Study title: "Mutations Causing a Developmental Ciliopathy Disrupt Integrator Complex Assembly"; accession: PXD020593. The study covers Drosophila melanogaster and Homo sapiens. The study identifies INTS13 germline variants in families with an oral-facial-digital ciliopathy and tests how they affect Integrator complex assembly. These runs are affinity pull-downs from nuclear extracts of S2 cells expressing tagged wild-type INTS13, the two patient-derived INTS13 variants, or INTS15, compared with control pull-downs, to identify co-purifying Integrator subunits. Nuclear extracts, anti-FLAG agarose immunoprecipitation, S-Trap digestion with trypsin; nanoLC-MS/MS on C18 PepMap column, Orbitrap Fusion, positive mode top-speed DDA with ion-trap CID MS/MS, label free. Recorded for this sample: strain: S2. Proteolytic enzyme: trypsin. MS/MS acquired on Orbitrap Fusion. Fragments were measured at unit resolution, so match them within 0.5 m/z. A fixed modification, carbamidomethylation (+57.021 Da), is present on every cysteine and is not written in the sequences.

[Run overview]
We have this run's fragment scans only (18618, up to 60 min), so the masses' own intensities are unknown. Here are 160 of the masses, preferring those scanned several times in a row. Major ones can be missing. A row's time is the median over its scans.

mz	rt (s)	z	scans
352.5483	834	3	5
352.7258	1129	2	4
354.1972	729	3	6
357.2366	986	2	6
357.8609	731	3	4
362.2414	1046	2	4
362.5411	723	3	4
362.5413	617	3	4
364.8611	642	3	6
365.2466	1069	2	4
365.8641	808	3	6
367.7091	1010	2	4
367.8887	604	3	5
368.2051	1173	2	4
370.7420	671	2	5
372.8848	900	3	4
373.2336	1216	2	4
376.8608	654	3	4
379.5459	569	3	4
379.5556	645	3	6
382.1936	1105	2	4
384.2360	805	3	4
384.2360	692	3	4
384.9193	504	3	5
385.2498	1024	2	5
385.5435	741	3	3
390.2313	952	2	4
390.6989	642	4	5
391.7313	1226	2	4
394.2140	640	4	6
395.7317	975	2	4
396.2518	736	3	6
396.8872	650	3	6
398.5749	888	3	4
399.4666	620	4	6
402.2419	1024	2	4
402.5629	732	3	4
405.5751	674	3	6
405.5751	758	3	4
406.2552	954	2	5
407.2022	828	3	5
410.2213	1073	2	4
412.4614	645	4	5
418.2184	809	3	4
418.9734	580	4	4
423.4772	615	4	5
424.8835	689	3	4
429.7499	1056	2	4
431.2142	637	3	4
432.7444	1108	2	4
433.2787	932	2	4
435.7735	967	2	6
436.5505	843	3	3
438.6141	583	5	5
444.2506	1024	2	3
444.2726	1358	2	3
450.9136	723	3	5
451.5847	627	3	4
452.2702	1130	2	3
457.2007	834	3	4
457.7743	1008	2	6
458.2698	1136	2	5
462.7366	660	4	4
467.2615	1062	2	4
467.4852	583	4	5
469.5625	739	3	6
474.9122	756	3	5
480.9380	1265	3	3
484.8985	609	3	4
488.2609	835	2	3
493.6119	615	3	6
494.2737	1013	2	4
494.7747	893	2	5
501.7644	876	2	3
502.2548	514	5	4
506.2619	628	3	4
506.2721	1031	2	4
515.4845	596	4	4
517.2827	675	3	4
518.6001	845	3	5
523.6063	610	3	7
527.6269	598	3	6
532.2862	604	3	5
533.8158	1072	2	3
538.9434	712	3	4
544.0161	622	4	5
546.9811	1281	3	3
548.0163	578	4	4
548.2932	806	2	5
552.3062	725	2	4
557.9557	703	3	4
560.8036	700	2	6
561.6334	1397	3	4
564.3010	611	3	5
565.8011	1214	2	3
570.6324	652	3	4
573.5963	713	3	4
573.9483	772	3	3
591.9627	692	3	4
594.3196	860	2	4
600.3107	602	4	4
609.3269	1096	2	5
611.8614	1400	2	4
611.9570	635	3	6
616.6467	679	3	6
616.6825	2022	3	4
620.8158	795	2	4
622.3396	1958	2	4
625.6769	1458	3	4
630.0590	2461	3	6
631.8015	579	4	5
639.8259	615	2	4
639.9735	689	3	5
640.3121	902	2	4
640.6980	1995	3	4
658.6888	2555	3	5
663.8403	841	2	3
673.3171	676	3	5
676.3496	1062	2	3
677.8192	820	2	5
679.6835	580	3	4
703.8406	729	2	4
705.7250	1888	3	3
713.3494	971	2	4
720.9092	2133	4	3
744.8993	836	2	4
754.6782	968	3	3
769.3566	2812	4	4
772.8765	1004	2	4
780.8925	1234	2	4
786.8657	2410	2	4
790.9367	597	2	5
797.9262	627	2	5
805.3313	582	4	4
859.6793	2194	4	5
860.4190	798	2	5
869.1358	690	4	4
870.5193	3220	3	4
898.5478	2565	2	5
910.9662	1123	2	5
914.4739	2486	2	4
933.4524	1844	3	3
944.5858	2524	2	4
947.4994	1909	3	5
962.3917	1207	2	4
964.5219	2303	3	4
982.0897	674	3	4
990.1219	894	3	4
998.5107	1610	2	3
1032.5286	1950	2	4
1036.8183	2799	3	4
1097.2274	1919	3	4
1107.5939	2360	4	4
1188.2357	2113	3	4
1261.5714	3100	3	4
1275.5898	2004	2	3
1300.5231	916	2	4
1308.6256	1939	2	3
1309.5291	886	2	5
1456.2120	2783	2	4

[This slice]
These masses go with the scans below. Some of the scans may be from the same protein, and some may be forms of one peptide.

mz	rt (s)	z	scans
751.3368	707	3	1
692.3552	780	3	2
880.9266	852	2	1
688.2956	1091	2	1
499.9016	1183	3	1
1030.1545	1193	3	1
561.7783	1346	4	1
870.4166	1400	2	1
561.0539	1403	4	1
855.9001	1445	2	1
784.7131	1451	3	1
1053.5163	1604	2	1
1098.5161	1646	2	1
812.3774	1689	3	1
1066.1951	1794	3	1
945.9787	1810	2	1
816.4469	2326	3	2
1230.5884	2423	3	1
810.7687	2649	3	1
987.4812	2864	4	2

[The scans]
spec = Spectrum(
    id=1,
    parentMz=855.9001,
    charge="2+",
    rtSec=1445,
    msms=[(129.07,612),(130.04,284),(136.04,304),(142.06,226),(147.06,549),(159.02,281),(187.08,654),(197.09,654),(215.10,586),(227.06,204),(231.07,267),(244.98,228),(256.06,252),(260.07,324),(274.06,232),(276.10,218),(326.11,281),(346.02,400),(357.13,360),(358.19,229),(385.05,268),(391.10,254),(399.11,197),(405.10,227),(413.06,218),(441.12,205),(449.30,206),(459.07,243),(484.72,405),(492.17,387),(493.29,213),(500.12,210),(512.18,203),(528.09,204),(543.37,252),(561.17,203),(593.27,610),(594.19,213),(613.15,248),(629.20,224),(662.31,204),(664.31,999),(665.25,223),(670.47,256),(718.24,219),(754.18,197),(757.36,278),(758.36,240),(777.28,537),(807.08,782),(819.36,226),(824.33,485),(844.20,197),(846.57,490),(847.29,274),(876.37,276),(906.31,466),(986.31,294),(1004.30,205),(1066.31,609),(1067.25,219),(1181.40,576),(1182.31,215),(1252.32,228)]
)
Candidate: LTEDADCEIATTMLK
ID confidence: very strong
Protein: Suppressor of variegation 2-10, isoform I (Su(var)2-10, A1Z7P5)
Fragment assignments: 129.07 [y1-H2O] | 147.06 [y1] | 187.08 [a2] | 197.09 [b2-H2O] | 215.10 [b2] | 260.07 [y2] | 326.11 [b3-H2O] | 391.10 [y3] | 441.12 [b4-H2O] | 459.07 [b4] | 492.17 [y4] | 512.18 [b5-H2O] | 593.27 [y5] | 594.19 [y5 M+1] | 664.31 [y6] | 665.25 [y6 M+1] | 777.28 [y7] | 846.57 [prec-H2O 2+] | 906.31 [y8] | 1066.31 [y9] | 1067.25 [y9 M+1] | 1181.40 [y10] | 1182.31 [y10 M+1] | 1252.32 [y11]

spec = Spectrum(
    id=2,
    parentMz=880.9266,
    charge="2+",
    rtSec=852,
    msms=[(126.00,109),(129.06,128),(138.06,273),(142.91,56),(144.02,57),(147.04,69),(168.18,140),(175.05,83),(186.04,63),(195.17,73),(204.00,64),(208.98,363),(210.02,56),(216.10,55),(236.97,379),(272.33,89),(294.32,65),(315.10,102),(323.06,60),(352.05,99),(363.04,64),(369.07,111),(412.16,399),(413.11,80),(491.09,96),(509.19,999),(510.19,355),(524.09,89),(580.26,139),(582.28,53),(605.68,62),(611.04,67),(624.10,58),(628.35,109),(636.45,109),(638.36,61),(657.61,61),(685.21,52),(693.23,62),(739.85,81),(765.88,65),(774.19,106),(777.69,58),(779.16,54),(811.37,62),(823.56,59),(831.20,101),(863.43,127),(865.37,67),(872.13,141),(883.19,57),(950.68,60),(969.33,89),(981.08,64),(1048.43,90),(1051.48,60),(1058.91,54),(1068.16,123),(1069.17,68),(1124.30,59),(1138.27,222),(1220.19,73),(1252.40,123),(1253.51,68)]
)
Candidate: HVDGDSEAGAELAPPPAK
ID confidence: very strong
Protein: JIL-1 anchoring and stabilizing protein, isoform A (Jasper, Q9VAA9)
Fragment assignments: 129.06 [y1-H2O] | 147.04 [y1] | 208.98 [a2] | 236.97 [b2] | 315.10 [y3] | 352.05 [b3] | 412.16 [y4] | 413.11 [y4 M+1] | 509.19 [y5] | 510.19 [y5 M+1] | 524.09 [b5] | 580.26 [y6] | 611.04 [b6] | 693.23 [y7] | 872.13 [prec-H2O 2+] | 1252.40 [b13] | 1253.51 [b13 M+1]

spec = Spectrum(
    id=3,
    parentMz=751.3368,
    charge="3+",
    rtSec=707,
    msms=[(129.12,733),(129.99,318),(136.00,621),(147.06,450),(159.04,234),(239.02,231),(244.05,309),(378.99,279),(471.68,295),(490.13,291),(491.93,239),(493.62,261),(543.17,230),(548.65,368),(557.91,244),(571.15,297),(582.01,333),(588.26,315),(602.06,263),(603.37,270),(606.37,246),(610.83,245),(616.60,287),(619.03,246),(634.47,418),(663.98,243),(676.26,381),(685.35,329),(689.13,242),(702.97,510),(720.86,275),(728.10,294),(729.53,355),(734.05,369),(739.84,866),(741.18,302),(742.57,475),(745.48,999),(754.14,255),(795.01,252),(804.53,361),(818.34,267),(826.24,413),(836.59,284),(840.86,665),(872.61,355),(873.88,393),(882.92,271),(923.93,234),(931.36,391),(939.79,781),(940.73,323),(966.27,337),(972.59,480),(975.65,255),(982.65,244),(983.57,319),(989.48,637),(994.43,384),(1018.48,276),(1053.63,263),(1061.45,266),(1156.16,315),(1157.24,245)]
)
Candidate: (-17.03)-QSYQEQHSANINDHENVQK
ID confidence: very strong
Protein: LD09503p (CG4877, Q95RV6)
Fragment assignments: 129.12 [y1-H2O] | 136.00 [Y immonium] | 147.06 [y1] | 490.13 [b4] | 548.65 [y9 2+] | 702.97 [b18 3+] | 745.48 [prec-H2O 3+] | 818.34 [b14 2+] | 882.92 [b15 2+] | 939.79 [b16 2+] | 983.57 [y8] | 989.48 [b17 2+] | 1018.48 [y17-H2O 2+] | 1053.63 [b18 2+]

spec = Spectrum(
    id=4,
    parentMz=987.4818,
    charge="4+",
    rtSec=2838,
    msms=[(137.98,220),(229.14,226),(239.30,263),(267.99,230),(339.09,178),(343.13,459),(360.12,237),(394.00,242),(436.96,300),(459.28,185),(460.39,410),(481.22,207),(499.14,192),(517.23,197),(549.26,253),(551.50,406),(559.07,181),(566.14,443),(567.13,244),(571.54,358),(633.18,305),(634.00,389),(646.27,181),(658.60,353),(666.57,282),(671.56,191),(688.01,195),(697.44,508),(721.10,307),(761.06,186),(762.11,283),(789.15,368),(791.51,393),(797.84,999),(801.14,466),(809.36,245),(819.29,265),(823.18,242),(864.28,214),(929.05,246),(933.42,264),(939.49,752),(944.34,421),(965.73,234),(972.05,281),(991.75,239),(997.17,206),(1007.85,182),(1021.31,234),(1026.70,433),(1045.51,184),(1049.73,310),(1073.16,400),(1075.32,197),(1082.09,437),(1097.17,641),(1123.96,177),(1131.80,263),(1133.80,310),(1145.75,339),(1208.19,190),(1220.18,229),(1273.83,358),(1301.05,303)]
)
Candidate: not identified

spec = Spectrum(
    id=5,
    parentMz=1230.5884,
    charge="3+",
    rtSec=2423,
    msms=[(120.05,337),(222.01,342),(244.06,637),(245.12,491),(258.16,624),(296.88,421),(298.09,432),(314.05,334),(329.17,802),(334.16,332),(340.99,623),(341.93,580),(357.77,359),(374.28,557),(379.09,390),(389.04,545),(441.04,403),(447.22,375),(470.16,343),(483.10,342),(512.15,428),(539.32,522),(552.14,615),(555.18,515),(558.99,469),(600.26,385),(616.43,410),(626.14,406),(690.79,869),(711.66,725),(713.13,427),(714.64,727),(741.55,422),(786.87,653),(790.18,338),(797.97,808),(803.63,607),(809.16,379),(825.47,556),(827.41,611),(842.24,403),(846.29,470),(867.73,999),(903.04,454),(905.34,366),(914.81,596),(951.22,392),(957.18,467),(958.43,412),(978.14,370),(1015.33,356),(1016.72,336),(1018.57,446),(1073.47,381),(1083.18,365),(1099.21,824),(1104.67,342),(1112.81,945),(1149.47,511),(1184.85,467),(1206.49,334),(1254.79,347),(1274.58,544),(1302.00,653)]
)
Candidate: none found

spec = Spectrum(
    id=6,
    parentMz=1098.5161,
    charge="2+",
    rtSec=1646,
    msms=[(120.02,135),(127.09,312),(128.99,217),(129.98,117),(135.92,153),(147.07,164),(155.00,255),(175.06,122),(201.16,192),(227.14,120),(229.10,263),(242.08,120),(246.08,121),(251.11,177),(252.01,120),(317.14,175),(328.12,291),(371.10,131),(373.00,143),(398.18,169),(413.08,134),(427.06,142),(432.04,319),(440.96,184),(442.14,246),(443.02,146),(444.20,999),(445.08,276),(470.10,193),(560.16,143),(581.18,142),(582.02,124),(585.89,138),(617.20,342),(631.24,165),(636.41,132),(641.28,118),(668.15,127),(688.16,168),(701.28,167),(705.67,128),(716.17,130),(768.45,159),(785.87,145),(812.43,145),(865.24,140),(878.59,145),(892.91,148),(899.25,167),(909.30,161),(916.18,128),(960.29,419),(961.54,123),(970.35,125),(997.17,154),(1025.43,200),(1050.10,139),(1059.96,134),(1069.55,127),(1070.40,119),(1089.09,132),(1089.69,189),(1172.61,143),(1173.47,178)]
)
Candidate: GPPFAFVEFEDARDADDAVK
ID confidence: very strong
Protein: LD40489p (SF2, Q9V3W7)
Fragment assignments: 120.02 [F immonium] | 127.09 [a2] | 128.99 [y1-H2O] | 147.07 [y1] | 155.00 [b2] | 229.10 [y2-NH3] | 246.08 [y2] | 252.01 [b3] | 317.14 [y3] | 371.10 [a4] | 432.04 [y4] | 442.14 [a5] | 470.10 [b5] | 617.20 [b6] | 716.17 [y7-NH3 or b7] | 960.29 [y9] | 1089.69 [prec-H2O 2+]

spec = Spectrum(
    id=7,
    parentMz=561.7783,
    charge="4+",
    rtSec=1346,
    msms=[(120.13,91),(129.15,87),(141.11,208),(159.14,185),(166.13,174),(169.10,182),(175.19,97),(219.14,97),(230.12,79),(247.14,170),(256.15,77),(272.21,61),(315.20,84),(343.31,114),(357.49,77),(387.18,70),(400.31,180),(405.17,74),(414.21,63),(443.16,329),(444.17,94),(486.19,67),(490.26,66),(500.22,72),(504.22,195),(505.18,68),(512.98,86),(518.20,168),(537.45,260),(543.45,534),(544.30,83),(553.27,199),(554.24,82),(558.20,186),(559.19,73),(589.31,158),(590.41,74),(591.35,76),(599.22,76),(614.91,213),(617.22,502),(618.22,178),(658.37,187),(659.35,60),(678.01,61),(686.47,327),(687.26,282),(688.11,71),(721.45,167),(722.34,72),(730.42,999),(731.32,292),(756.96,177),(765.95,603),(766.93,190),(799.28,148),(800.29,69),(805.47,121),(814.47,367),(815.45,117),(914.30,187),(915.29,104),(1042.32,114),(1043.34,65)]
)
Candidate: VM(+15.99)VTGLPASGSWQDLKDHMR
ID confidence: very strong
Protein: LD40489p (SF2, Q9V3W7)
Fragment assignments: 159.14 [W immonium] | 175.19 [y1] | 219.14 [a2] | 247.14 [b2] | 400.31 [y6 2+] | 443.16 [y3] | 444.17 [y3 M+1] | 486.19 [b5-H2O] | 504.22 [b5] | 505.18 [b5 M+1] | 543.45 [y14 3+] | 558.20 [y4] | 559.19 [y4 M+1] | 589.31 [a6] | 599.22 [b6-H2O] | 614.91 [y9 2+] | 617.22 [b6] | 618.22 [b6 M+1] | 658.37 [y10 2+] | 678.01 [y11-H2O 2+] | 686.47 [y5] | 721.45 [y12-H2O 2+] | 730.42 [y12 2+] | 756.96 [y13-H2O 2+] | 765.95 [y13 2+] | 799.28 [y6] | 800.29 [y6 M+1] | 805.47 [y14-H2O 2+] | 814.47 [y14 2+] | 914.30 [y7] | 915.29 [y7 M+1] | 1042.32 [y8] | 1043.34 [y8 M+1]

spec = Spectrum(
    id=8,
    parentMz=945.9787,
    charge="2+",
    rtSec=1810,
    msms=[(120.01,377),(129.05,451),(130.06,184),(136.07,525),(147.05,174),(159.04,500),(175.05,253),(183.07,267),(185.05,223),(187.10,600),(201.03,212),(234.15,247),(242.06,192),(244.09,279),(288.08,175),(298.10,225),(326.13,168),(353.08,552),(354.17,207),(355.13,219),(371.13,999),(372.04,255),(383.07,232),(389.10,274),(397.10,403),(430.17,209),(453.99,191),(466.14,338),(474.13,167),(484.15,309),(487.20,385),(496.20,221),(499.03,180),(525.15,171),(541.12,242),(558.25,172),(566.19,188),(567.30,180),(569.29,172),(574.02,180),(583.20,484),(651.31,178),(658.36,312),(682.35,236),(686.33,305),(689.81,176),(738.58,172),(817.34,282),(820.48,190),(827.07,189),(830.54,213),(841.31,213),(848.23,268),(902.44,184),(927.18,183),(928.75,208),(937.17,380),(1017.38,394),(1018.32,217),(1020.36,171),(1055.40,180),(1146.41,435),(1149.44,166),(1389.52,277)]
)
Candidate: SVTTIGWESTFVSVYSK
ID confidence: very strong
Protein: Pre-mRNA-processing-splicing factor 8 (Prp8, A1Z8U0)
Fragment assignments: 120.01 [F immonium] | 129.05 [y1-H2O] | 136.07 [Y immonium] | 147.05 [y1] | 187.10 [b2] | 234.15 [y2] | 288.08 [b3] | 371.13 [b4-H2O] | 372.04 [b4-H2O M+1] | 389.10 [b4] | 397.10 [y3] | 466.14 [y8 2+] | 474.13 [a5] | 484.15 [b5-H2O] | 496.20 [y4] | 541.12 [b6-H2O] | 566.19 [y5-NH3] | 574.02 [y10 2+] | 583.20 [y5] | 682.35 [y6] | 902.44 [y16 2+] | 937.17 [prec-H2O 2+] | 1017.38 [y9] | 1018.32 [y9 M+1] | 1146.41 [y10] | 1389.52 [y12]

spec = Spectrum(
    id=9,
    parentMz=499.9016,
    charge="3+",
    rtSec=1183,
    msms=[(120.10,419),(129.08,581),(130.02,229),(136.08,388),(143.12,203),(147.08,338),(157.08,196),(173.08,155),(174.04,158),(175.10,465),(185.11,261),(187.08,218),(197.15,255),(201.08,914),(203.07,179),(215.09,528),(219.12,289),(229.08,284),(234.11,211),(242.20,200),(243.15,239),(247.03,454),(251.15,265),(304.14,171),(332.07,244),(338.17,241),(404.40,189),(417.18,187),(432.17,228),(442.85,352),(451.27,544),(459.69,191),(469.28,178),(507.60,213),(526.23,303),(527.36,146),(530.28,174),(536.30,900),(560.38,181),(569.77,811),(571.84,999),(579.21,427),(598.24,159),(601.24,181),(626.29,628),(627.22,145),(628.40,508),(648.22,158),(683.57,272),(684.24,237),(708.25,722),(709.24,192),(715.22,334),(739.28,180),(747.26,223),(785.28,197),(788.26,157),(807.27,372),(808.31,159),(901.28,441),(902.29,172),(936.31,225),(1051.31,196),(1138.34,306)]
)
Candidate: MDLSDEVEFKER
ID confidence: very strong
Protein: JIL-1 anchoring and stabilizing protein, isoform A (Jasper, Q9VAA9)
Fragment assignments: 120.10 [F immonium] | 157.08 [y1-H2O] | 175.10 [y1] | 219.12 [a2] | 247.03 [b2] | 304.14 [y2] | 332.07 [a3] | 404.40 [y6 2+] | 432.17 [y3] | 451.27 [b8-H2O 2+] | 526.23 [y8 2+] | 569.77 [y9 2+] | 579.21 [y4] | 598.24 [b10 2+] | 626.29 [y10 2+] | 683.57 [y11 2+] | 708.25 [y5] | 709.24 [y5 M+1] | 807.27 [y6] | 808.31 [y6 M+1] | 936.31 [y7] | 1051.31 [y8] | 1138.34 [y9]

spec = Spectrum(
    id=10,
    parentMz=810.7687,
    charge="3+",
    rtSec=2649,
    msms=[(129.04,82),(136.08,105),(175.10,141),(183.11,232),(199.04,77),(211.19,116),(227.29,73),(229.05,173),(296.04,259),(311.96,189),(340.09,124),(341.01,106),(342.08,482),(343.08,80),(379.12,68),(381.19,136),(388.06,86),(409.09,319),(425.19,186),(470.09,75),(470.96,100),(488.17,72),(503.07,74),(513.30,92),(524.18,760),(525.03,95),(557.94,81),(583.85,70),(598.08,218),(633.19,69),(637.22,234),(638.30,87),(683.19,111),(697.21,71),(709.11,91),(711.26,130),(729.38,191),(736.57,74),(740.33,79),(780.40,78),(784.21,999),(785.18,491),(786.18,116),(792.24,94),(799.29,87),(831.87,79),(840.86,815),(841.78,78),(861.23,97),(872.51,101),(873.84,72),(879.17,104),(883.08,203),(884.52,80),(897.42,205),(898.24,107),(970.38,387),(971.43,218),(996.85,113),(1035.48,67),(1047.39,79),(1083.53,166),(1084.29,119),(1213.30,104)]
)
Candidate: (-17.03)-QALLDLIPIEEELSVPFDLHR
ID confidence: very strong
Protein: Drosophila dodeca-satellite protein 1 (Dp1, Q9U982)
Fragment assignments: 175.10 [y1] | 183.11 [b2] | 296.04 [b3] | 311.96 [y2] | 409.09 [b4] | 425.19 [y3] | 524.18 [b5] | 525.03 [b5 M+1] | 637.22 [b6] | 638.30 [b6 M+1] | 784.21 [y6] | 785.18 [y6 M+1] | 792.24 [y13 2+] | 831.87 [y14-H2O 2+] | 840.86 [y14 2+] | 872.51 [b16 2+] | 897.42 [y15 2+] | 970.38 [y8] | 971.43 [y8 M+1] | 1083.53 [y9]

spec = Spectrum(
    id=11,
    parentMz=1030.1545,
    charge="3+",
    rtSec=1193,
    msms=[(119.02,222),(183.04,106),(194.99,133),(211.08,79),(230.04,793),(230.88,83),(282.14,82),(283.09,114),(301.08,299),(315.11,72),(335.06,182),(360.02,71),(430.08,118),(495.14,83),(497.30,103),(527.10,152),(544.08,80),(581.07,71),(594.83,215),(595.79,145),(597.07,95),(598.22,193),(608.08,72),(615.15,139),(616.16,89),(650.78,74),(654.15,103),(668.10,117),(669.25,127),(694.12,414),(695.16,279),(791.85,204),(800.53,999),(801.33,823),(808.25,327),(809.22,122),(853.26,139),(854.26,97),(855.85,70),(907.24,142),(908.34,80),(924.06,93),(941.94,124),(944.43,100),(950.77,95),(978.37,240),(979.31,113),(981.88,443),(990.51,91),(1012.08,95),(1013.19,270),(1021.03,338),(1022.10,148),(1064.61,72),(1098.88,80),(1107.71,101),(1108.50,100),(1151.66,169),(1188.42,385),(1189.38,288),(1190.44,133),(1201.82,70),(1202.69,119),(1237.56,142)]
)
Candidate: TQAENAATSSSPGHQSTSSAPIAVNPFDSTK
ID confidence: very strong
Protein: Suppressor of variegation 2-10, isoform I (Su(var)2-10, A1Z7P5)
Fragment assignments: 230.04 [b2] | 283.09 [b3-H2O] | 301.08 [b3] | 335.06 [y3] | 430.08 [b4] | 527.10 [b5-NH3] | 544.08 [b5] | 594.83 [y11 2+] | 597.07 [y5] | 598.22 [b6-NH3] | 615.15 [b6] | 668.10 [b7-H2O] | 669.25 [b7-NH3] | 694.12 [y6] | 808.25 [y7] | 809.22 [y7 M+1] | 907.24 [y8] | 908.34 [y8 M+1] | 941.94 [b20-H2O 2+] | 950.77 [b20 2+] | 978.37 [y9] | 979.31 [y9 M+1] | 990.51 [b21-H2O 2+ or y30-H2O 3+] | 1021.03 [y20 2+] | 1064.61 [y21 2+] | 1098.88 [y22-H2O 2+] | 1151.66 [y23 2+] | 1188.42 [y11] | 1189.38 [y11 M+1] | 1201.82 [y24 2+] | 1237.56 [y25 2+ or b26-H2O 2+]

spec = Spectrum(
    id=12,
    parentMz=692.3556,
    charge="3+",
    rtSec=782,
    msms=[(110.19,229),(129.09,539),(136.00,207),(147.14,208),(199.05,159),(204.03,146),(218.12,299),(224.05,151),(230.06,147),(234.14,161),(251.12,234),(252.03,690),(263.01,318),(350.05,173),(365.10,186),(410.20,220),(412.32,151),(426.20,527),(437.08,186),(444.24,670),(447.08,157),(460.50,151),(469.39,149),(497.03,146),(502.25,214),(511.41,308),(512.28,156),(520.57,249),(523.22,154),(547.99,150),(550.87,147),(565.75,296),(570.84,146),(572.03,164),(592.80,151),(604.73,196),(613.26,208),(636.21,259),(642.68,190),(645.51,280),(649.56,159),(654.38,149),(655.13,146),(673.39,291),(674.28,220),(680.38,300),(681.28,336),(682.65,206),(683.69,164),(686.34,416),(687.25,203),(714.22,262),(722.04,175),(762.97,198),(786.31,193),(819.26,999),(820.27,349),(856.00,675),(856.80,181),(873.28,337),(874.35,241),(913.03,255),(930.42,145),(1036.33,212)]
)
Candidate: GGHLSVYHSTYSITKPEAK
ID confidence: very strong
Protein: Splicing factor SRp54 (Srp54, O61646)
Fragment assignments: 129.09 [y1-H2O] | 136.00 [Y immonium] | 147.14 [y1] | 218.12 [y2] | 224.05 [a3] | 252.03 [b3] | 365.10 [b4] | 426.20 [b8 2+ or y4-H2O] | 444.24 [y4] | 511.41 [b10-H2O 2+] | 523.22 [a6] | 592.80 [b11-H2O 2+] | 613.26 [y11 2+] | 636.21 [b12-H2O 2+] | 645.51 [b12 2+] | 673.39 [y6] | 681.28 [y12 2+] | 686.34 [prec-H2O 3+] | 714.22 [b7] | 762.97 [y13 2+] | 786.31 [y7] | 856.00 [y15 2+] | 873.28 [y8] | 874.35 [y8 M+1]

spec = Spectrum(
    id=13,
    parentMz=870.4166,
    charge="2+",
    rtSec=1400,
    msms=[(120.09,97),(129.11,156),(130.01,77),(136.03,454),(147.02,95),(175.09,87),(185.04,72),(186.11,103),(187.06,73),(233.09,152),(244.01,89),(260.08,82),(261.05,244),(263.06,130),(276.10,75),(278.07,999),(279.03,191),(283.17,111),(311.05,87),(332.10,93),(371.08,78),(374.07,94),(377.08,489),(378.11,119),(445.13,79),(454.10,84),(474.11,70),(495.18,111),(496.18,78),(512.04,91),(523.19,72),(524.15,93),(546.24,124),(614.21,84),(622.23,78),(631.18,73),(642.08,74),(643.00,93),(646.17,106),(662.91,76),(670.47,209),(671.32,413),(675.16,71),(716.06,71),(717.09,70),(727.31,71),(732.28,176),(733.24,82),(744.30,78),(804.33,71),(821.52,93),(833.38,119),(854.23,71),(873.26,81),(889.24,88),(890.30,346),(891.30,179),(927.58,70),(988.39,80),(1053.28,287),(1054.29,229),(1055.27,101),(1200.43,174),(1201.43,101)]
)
Candidate: YNVYFYGTGETANIK
ID confidence: very strong
Protein: JIL-1 anchoring and stabilizing protein, isoform A (Jasper, Q9VAA9)
Fragment assignments: 120.09 [F immonium] | 147.02 [y1] | 260.08 [y2] | 261.05 [b2-NH3] | 278.07 [b2] | 374.07 [y3] | 377.08 [b3] | 378.11 [b3 M+1] | 445.13 [y4] | 523.19 [b4-NH3] | 546.24 [y5] | 675.16 [y6] | 732.28 [y7] | 733.24 [y7 M+1] | 833.38 [y8] | 889.24 [b7-H2O] | 890.30 [y9] | 891.30 [y9 M+1] | 1053.28 [y10] | 1054.29 [y10 M+1] | 1200.43 [y11] | 1201.43 [y11 M+1]

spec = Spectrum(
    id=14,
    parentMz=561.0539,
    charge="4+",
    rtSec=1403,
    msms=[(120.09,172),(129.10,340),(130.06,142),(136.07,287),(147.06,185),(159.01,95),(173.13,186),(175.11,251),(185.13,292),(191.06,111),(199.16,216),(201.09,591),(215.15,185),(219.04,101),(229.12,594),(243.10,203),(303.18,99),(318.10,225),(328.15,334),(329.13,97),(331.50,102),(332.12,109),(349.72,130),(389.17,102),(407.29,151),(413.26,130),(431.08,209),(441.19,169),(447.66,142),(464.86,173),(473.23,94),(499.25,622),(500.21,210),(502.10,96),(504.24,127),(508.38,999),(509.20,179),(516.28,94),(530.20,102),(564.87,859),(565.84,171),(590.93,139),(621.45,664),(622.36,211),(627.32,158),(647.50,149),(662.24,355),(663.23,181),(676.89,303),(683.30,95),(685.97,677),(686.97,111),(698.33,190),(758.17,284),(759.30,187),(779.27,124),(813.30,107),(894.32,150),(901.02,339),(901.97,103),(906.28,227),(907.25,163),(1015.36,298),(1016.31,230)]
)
Candidate: VEVISDDIELISDDAKPVKR
ID confidence: very strong
Protein: Suppressor of variegation 2-10, isoform I (Su(var)2-10, A1Z7P5)
Fragment assignments: 175.11 [y1] | 201.09 [a2] | 229.12 [b2] | 303.18 [y2] | 328.15 [b3] | 349.72 [y6 2+] | 407.29 [y7 2+] | 413.26 [a4] | 441.19 [b4] | 464.86 [y8 2+] | 499.25 [y4] | 500.21 [y4 M+1] | 508.38 [y9 2+] | 564.87 [y10 2+] | 621.45 [y11 2+] | 627.32 [y5] | 685.97 [y12 2+] | 698.33 [y6] | 813.30 [y7] | 901.02 [y16 2+] | 1015.36 [y9] | 1016.31 [y9 M+1]

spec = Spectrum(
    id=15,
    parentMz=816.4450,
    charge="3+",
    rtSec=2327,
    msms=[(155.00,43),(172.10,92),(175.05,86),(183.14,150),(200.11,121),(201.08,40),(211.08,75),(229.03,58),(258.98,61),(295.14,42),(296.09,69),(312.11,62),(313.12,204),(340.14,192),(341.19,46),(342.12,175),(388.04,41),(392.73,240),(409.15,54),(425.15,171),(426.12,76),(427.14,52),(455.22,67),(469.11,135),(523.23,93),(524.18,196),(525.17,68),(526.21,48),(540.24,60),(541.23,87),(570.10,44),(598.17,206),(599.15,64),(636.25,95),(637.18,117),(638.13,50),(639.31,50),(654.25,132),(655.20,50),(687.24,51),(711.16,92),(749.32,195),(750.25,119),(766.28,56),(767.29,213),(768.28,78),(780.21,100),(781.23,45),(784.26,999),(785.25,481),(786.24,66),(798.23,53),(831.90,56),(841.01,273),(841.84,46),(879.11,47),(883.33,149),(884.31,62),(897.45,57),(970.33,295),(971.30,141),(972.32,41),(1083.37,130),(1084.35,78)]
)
Against scan 10, the neutral mass is about 17.03 Da heavier. Recurring here: scan 10's y1, y2, y3, y6, y8, y9, y14 2+ and y15 2+. Shifted by that mass: that scan's b2 to 200.11, b3 to 313.12, b5 to 541.23, b6 to 654.25.
Candidate: QALLDLIPIEEELSVPFDLHR
ID confidence: very strong
Protein: Drosophila dodeca-satellite protein 1 (Dp1, Q9U982)
Fragment assignments: 175.05 [y1] | 200.11 [b2] | 296.09 [b3-NH3] | 312.11 [y2] | 313.12 [b3] | 392.73 [y6 2+] | 409.15 [b4-NH3] | 425.15 [y3] | 524.18 [b5-NH3] | 525.17 [b5-NH3 M+1] | 540.24 [y4] | 541.23 [b5] | 636.25 [b6-H2O or y16 3+] | 637.18 [b6-NH3] | 638.13 [b6-NH3 M+1] | 654.25 [b6] | 655.20 [b6 M+1] | 687.24 [y5] | 749.32 [b7-H2O] | 750.25 [b7-H2O M+1] | 766.28 [y6-H2O] | 767.29 [b7] | 768.28 [b7 M+1] | 784.26 [y6] | 785.25 [y6 M+1] | 841.01 [y14 2+] | 883.33 [y7] | 884.31 [y7 M+1] | 897.45 [y15 2+] | 970.33 [y8] | 971.30 [y8 M+1] | 1083.37 [y9] | 1084.35 [y9 M+1]

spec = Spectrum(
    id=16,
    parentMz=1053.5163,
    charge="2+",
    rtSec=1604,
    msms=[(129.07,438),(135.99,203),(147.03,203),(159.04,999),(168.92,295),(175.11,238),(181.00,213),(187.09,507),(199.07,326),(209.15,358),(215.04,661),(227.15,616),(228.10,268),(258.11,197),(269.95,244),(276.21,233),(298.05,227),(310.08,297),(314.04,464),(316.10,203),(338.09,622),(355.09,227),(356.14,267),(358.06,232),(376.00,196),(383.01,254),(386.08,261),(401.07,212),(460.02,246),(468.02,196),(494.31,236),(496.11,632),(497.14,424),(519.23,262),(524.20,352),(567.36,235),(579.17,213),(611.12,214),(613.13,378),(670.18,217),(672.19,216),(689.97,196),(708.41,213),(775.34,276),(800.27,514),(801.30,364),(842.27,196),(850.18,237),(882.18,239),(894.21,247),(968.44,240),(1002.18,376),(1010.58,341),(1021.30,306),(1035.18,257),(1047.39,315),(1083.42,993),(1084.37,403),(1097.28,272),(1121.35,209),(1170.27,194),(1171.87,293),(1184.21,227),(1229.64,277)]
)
Candidate: TIVITCSFTPGSCSLTAYK
ID confidence: strong
Protein: Pre-mRNA-processing-splicing factor 8 (Prp8, A1Z8U0)
Fragment assignments: 129.07 [y1-H2O] | 135.99 [Y immonium] | 147.03 [y1] | 187.09 [a2] | 215.04 [b2] | 310.08 [y2] | 314.04 [b3] | 670.18 [b6-H2O] | 775.34 [b7] | 842.27 [y7] | 968.44 [y9-H2O] | 1083.42 [y10] | 1084.37 [y10 M+1]

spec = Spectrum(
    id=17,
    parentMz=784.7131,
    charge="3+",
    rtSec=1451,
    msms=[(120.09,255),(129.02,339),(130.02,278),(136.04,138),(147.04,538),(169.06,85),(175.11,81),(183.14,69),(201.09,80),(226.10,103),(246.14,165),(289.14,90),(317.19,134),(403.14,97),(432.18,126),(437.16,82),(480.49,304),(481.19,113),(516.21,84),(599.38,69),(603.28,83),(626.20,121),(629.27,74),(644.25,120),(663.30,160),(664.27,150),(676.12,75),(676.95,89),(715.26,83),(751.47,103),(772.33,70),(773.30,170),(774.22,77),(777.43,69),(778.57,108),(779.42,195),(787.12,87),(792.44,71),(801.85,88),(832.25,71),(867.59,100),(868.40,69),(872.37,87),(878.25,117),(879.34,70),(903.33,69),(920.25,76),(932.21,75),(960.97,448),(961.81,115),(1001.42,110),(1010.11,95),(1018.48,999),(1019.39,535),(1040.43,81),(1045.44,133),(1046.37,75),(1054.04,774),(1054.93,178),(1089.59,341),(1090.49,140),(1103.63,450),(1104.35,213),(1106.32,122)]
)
Compared with scan 6, this peptide measures about 156.10 Da heavier. Recurring here: scan 6's y1, y2, y3 and y4. Moved by the same mass: scan 6's b5 to 626.20 (b6 here), b6 to 773.30 (b7 here).
Candidate: RGPPFAFVEFEDARDADDAVK
ID confidence: very strong
Protein: LD40489p (SF2, Q9V3W7)
Fragment assignments: 120.09 [F immonium] | 129.02 [a1 or y1-H2O] | 147.04 [y1] | 246.14 [y2] | 317.19 [y3] | 432.18 [y4] | 437.16 [b8 2+] | 626.20 [b6] | 676.12 [y12 2+] | 715.26 [y7-H2O] | 773.30 [b7] | 774.22 [b7 M+1] | 801.85 [b14-NH3 2+ or b14-H2O 2+] | 872.37 [b8 or y8-NH3] | 903.33 [b16 2+] | 960.97 [b17 2+] | 1001.42 [b9] | 1018.48 [b18 2+] | 1045.44 [b19-NH3 2+ or b19-H2O 2+] | 1054.04 [b19 2+] | 1089.59 [y20-H2O 2+] | 1103.63 [b20 2+]

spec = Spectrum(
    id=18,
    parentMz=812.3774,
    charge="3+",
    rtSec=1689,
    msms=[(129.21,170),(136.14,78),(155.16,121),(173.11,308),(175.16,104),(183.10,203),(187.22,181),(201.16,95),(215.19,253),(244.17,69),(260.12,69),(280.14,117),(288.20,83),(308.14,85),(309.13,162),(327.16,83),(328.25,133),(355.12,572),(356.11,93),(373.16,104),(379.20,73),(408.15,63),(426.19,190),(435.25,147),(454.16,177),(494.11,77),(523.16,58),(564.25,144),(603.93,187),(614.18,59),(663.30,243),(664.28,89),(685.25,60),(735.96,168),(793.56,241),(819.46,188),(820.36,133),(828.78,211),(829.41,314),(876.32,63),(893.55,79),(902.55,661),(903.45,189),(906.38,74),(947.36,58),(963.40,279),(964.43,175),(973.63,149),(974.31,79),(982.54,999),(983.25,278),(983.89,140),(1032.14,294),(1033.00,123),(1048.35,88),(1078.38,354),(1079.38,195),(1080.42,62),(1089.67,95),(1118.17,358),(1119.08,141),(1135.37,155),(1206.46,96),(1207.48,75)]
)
Candidate: EAGDVCFADTYKDGSGVVEFLR
ID confidence: very strong
Protein: LD40489p (SF2, Q9V3W7)
Fragment assignments: 136.14 [Y immonium] | 173.11 [a2] | 175.16 [y1] | 201.16 [b2] | 288.20 [y2] | 355.12 [b4-H2O] | 356.11 [b4-H2O M+1] | 373.16 [b4] | 435.25 [y3] | 454.16 [b5-H2O or y8 2+] | 564.25 [y4] | 603.93 [y11 2+] | 614.18 [b6-H2O] | 663.30 [y5] | 664.28 [y5 M+1] | 685.25 [y12 2+] | 735.96 [y13 2+] | 793.56 [y14 2+] | 819.46 [y7] | 829.41 [y15 2+] | 893.55 [y16-H2O 2+] | 902.55 [y16 2+] | 906.38 [y8] | 947.36 [b9-H2O] | 963.40 [y9] | 964.43 [y9 M+1] | 982.54 [y17 2+] | 1032.14 [y18 2+] | 1048.35 [b10-H2O] | 1078.38 [y10] | 1079.38 [y10 M+1] | 1089.67 [y19 2+] | 1118.17 [y20 2+] | 1206.46 [y11] | 1207.48 [y11 M+1]

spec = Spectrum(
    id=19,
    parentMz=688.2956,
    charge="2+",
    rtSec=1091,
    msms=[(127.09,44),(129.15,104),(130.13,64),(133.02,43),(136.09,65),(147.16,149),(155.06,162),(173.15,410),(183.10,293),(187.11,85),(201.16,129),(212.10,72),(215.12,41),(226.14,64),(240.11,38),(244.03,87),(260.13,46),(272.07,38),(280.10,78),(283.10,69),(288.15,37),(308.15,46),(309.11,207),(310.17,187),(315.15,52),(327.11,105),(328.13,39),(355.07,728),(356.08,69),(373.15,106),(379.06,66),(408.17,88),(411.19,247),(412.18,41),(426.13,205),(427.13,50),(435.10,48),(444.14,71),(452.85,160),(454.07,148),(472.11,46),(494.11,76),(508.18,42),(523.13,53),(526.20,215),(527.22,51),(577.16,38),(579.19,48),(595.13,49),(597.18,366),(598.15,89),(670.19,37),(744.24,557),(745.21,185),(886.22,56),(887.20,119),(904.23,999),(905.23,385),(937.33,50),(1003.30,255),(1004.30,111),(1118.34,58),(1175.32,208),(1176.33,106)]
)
Against scan 18, the neutral mass is about 1059.53 Da lighter. The peaks in common include scan 18's b2 and b4. Moved by the same mass, divided by the ion's charge: scan 18's y11 to 147.16 (y1 here), y17 2+ to 452.85 (y7 2+ here).
Candidate: EAGDVCFADTYK
ID confidence: very strong
Protein: LD40489p (SF2, Q9V3W7)
Fragment assignments: 129.15 [y1-H2O] | 136.09 [Y immonium] | 147.16 [y1] | 173.15 [a2] | 183.10 [b2-H2O] | 201.16 [b2] | 240.11 [b3-H2O] | 355.07 [b4-H2O] | 356.08 [b4-H2O M+1] | 373.15 [b4] | 411.19 [y3] | 412.18 [y3 M+1] | 444.14 [a5] | 452.85 [y7 2+] | 472.11 [b5] | 508.18 [y4-H2O] | 526.20 [y4] | 527.22 [y4 M+1] | 597.18 [y5] | 598.15 [y5 M+1] | 744.24 [y6] | 745.21 [y6 M+1] | 886.22 [y7-H2O] | 887.20 [y7-NH3] | 904.23 [y7] | 905.23 [y7 M+1] | 937.33 [a9] | 1003.30 [y8] | 1004.30 [y8 M+1] | 1118.34 [y9] | 1175.32 [y10] | 1176.33 [y10 M+1]

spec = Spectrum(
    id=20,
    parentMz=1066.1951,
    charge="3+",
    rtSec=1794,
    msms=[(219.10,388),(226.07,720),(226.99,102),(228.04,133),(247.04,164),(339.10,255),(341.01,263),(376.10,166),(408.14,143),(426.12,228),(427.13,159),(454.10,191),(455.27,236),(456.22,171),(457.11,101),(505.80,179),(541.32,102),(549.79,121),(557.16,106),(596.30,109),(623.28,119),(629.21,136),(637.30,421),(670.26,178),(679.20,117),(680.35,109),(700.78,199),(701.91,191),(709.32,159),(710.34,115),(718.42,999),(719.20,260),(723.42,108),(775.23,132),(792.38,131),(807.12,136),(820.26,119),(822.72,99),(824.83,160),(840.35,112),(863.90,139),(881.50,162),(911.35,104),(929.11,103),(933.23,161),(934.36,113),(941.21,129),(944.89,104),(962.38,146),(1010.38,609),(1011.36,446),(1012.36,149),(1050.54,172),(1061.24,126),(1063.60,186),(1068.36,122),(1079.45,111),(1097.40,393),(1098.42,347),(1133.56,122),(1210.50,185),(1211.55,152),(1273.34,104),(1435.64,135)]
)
Candidate: DMEPLGWIHTQPNELPQLSPQDITTHAK
ID confidence: strong
Protein: Pre-mRNA-processing-splicing factor 8 (Prp8, A1Z8U0)
Fragment assignments: 219.10 [a2] | 247.04 [b2] | 376.10 [b3] | 505.80 [y9 2+] | 557.16 [y5] | 670.26 [y6] | 718.42 [y13 2+] | 824.83 [b14 2+] | 881.50 [b15 2+] | 941.21 [y25 3+] | 944.89 [y17 2+] | 1010.38 [y9] | 1011.36 [y9 M+1] | 1050.54 [b18 2+ or y19-H2O 2+] | 1079.45 [b9 or y10-H2O] | 1097.40 [y10] | 1098.42 [y10 M+1] | 1133.56 [b20-H2O 2+] | 1210.50 [y11] | 1211.55 [y11 M+1] | 1435.64 [y13]

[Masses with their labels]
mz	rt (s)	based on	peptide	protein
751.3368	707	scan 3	(-17.03)-QSYQEQHSANINDHENVQK	LD09503p (Q95RV6)
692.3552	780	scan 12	GGHLSVYHSTYSITKPEAK	Srp54
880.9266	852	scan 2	HVDGDSEAGAELAPPPAK	Jasper
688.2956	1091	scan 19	EAGDVCFADTYK	SF2
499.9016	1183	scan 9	MDLSDEVEFKER	Jasper
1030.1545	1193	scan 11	TQAENAATSSSPGHQSTSSAPIAVNPFDSTK	Su(var)2-10
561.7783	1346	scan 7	VM(+15.99)VTGLPASGSWQDLKDHMR	SF2
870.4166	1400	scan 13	YNVYFYGTGETANIK	Jasper
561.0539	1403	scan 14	VEVISDDIELISDDAKPVKR	Su(var)2-10
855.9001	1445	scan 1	LTEDADCEIATTMLK	Su(var)2-10
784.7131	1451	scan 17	RGPPFAFVEFEDARDADDAVK	SF2
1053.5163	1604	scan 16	TIVITCSFTPGSCSLTAYK	Prp8
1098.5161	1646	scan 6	GPPFAFVEFEDARDADDAVK	SF2
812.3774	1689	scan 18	EAGDVCFADTYKDGSGVVEFLR	SF2
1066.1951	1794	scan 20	DMEPLGWIHTQPNELPQLSPQDITTHAK	Prp8
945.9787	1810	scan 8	SVTTIGWESTFVSVYSK	Prp8
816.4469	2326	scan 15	QALLDLIPIEEELSVPFDLHR	Dp1
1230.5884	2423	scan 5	no label	-
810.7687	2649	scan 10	(-17.03)-QALLDLIPIEEELSVPFDLHR	Dp1
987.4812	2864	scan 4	no label	-

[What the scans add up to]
- Scans 1, 11 and 14: 3 peptides of Suppressor of variegation 2-10, isoform I (Su(var)2-10, A1Z7P5). These scans cover residues 11-41, 353-367 and 475-494 of its 640 residues.
- Scans 2, 9 and 13: 3 peptides of JIL-1 anchoring and stabilizing protein, isoform A (Jasper, Q9VAA9). These scans cover residues 39-53, 155-172 and 386-397 of its 475 residues.
- Scans 6, 7, 17, 18 and 19: 5 peptides of LD40489p (SF2, Q9V3W7). These scans cover residues 42-62 and 117-158 of its 255 residues.
- Scans 8, 16 and 20: 3 peptides of Pre-mRNA-processing-splicing factor 8 (Prp8, A1Z8U0). These scans cover residues 1224-1240, 2231-2258 and 2271-2289 of its 2396 residues.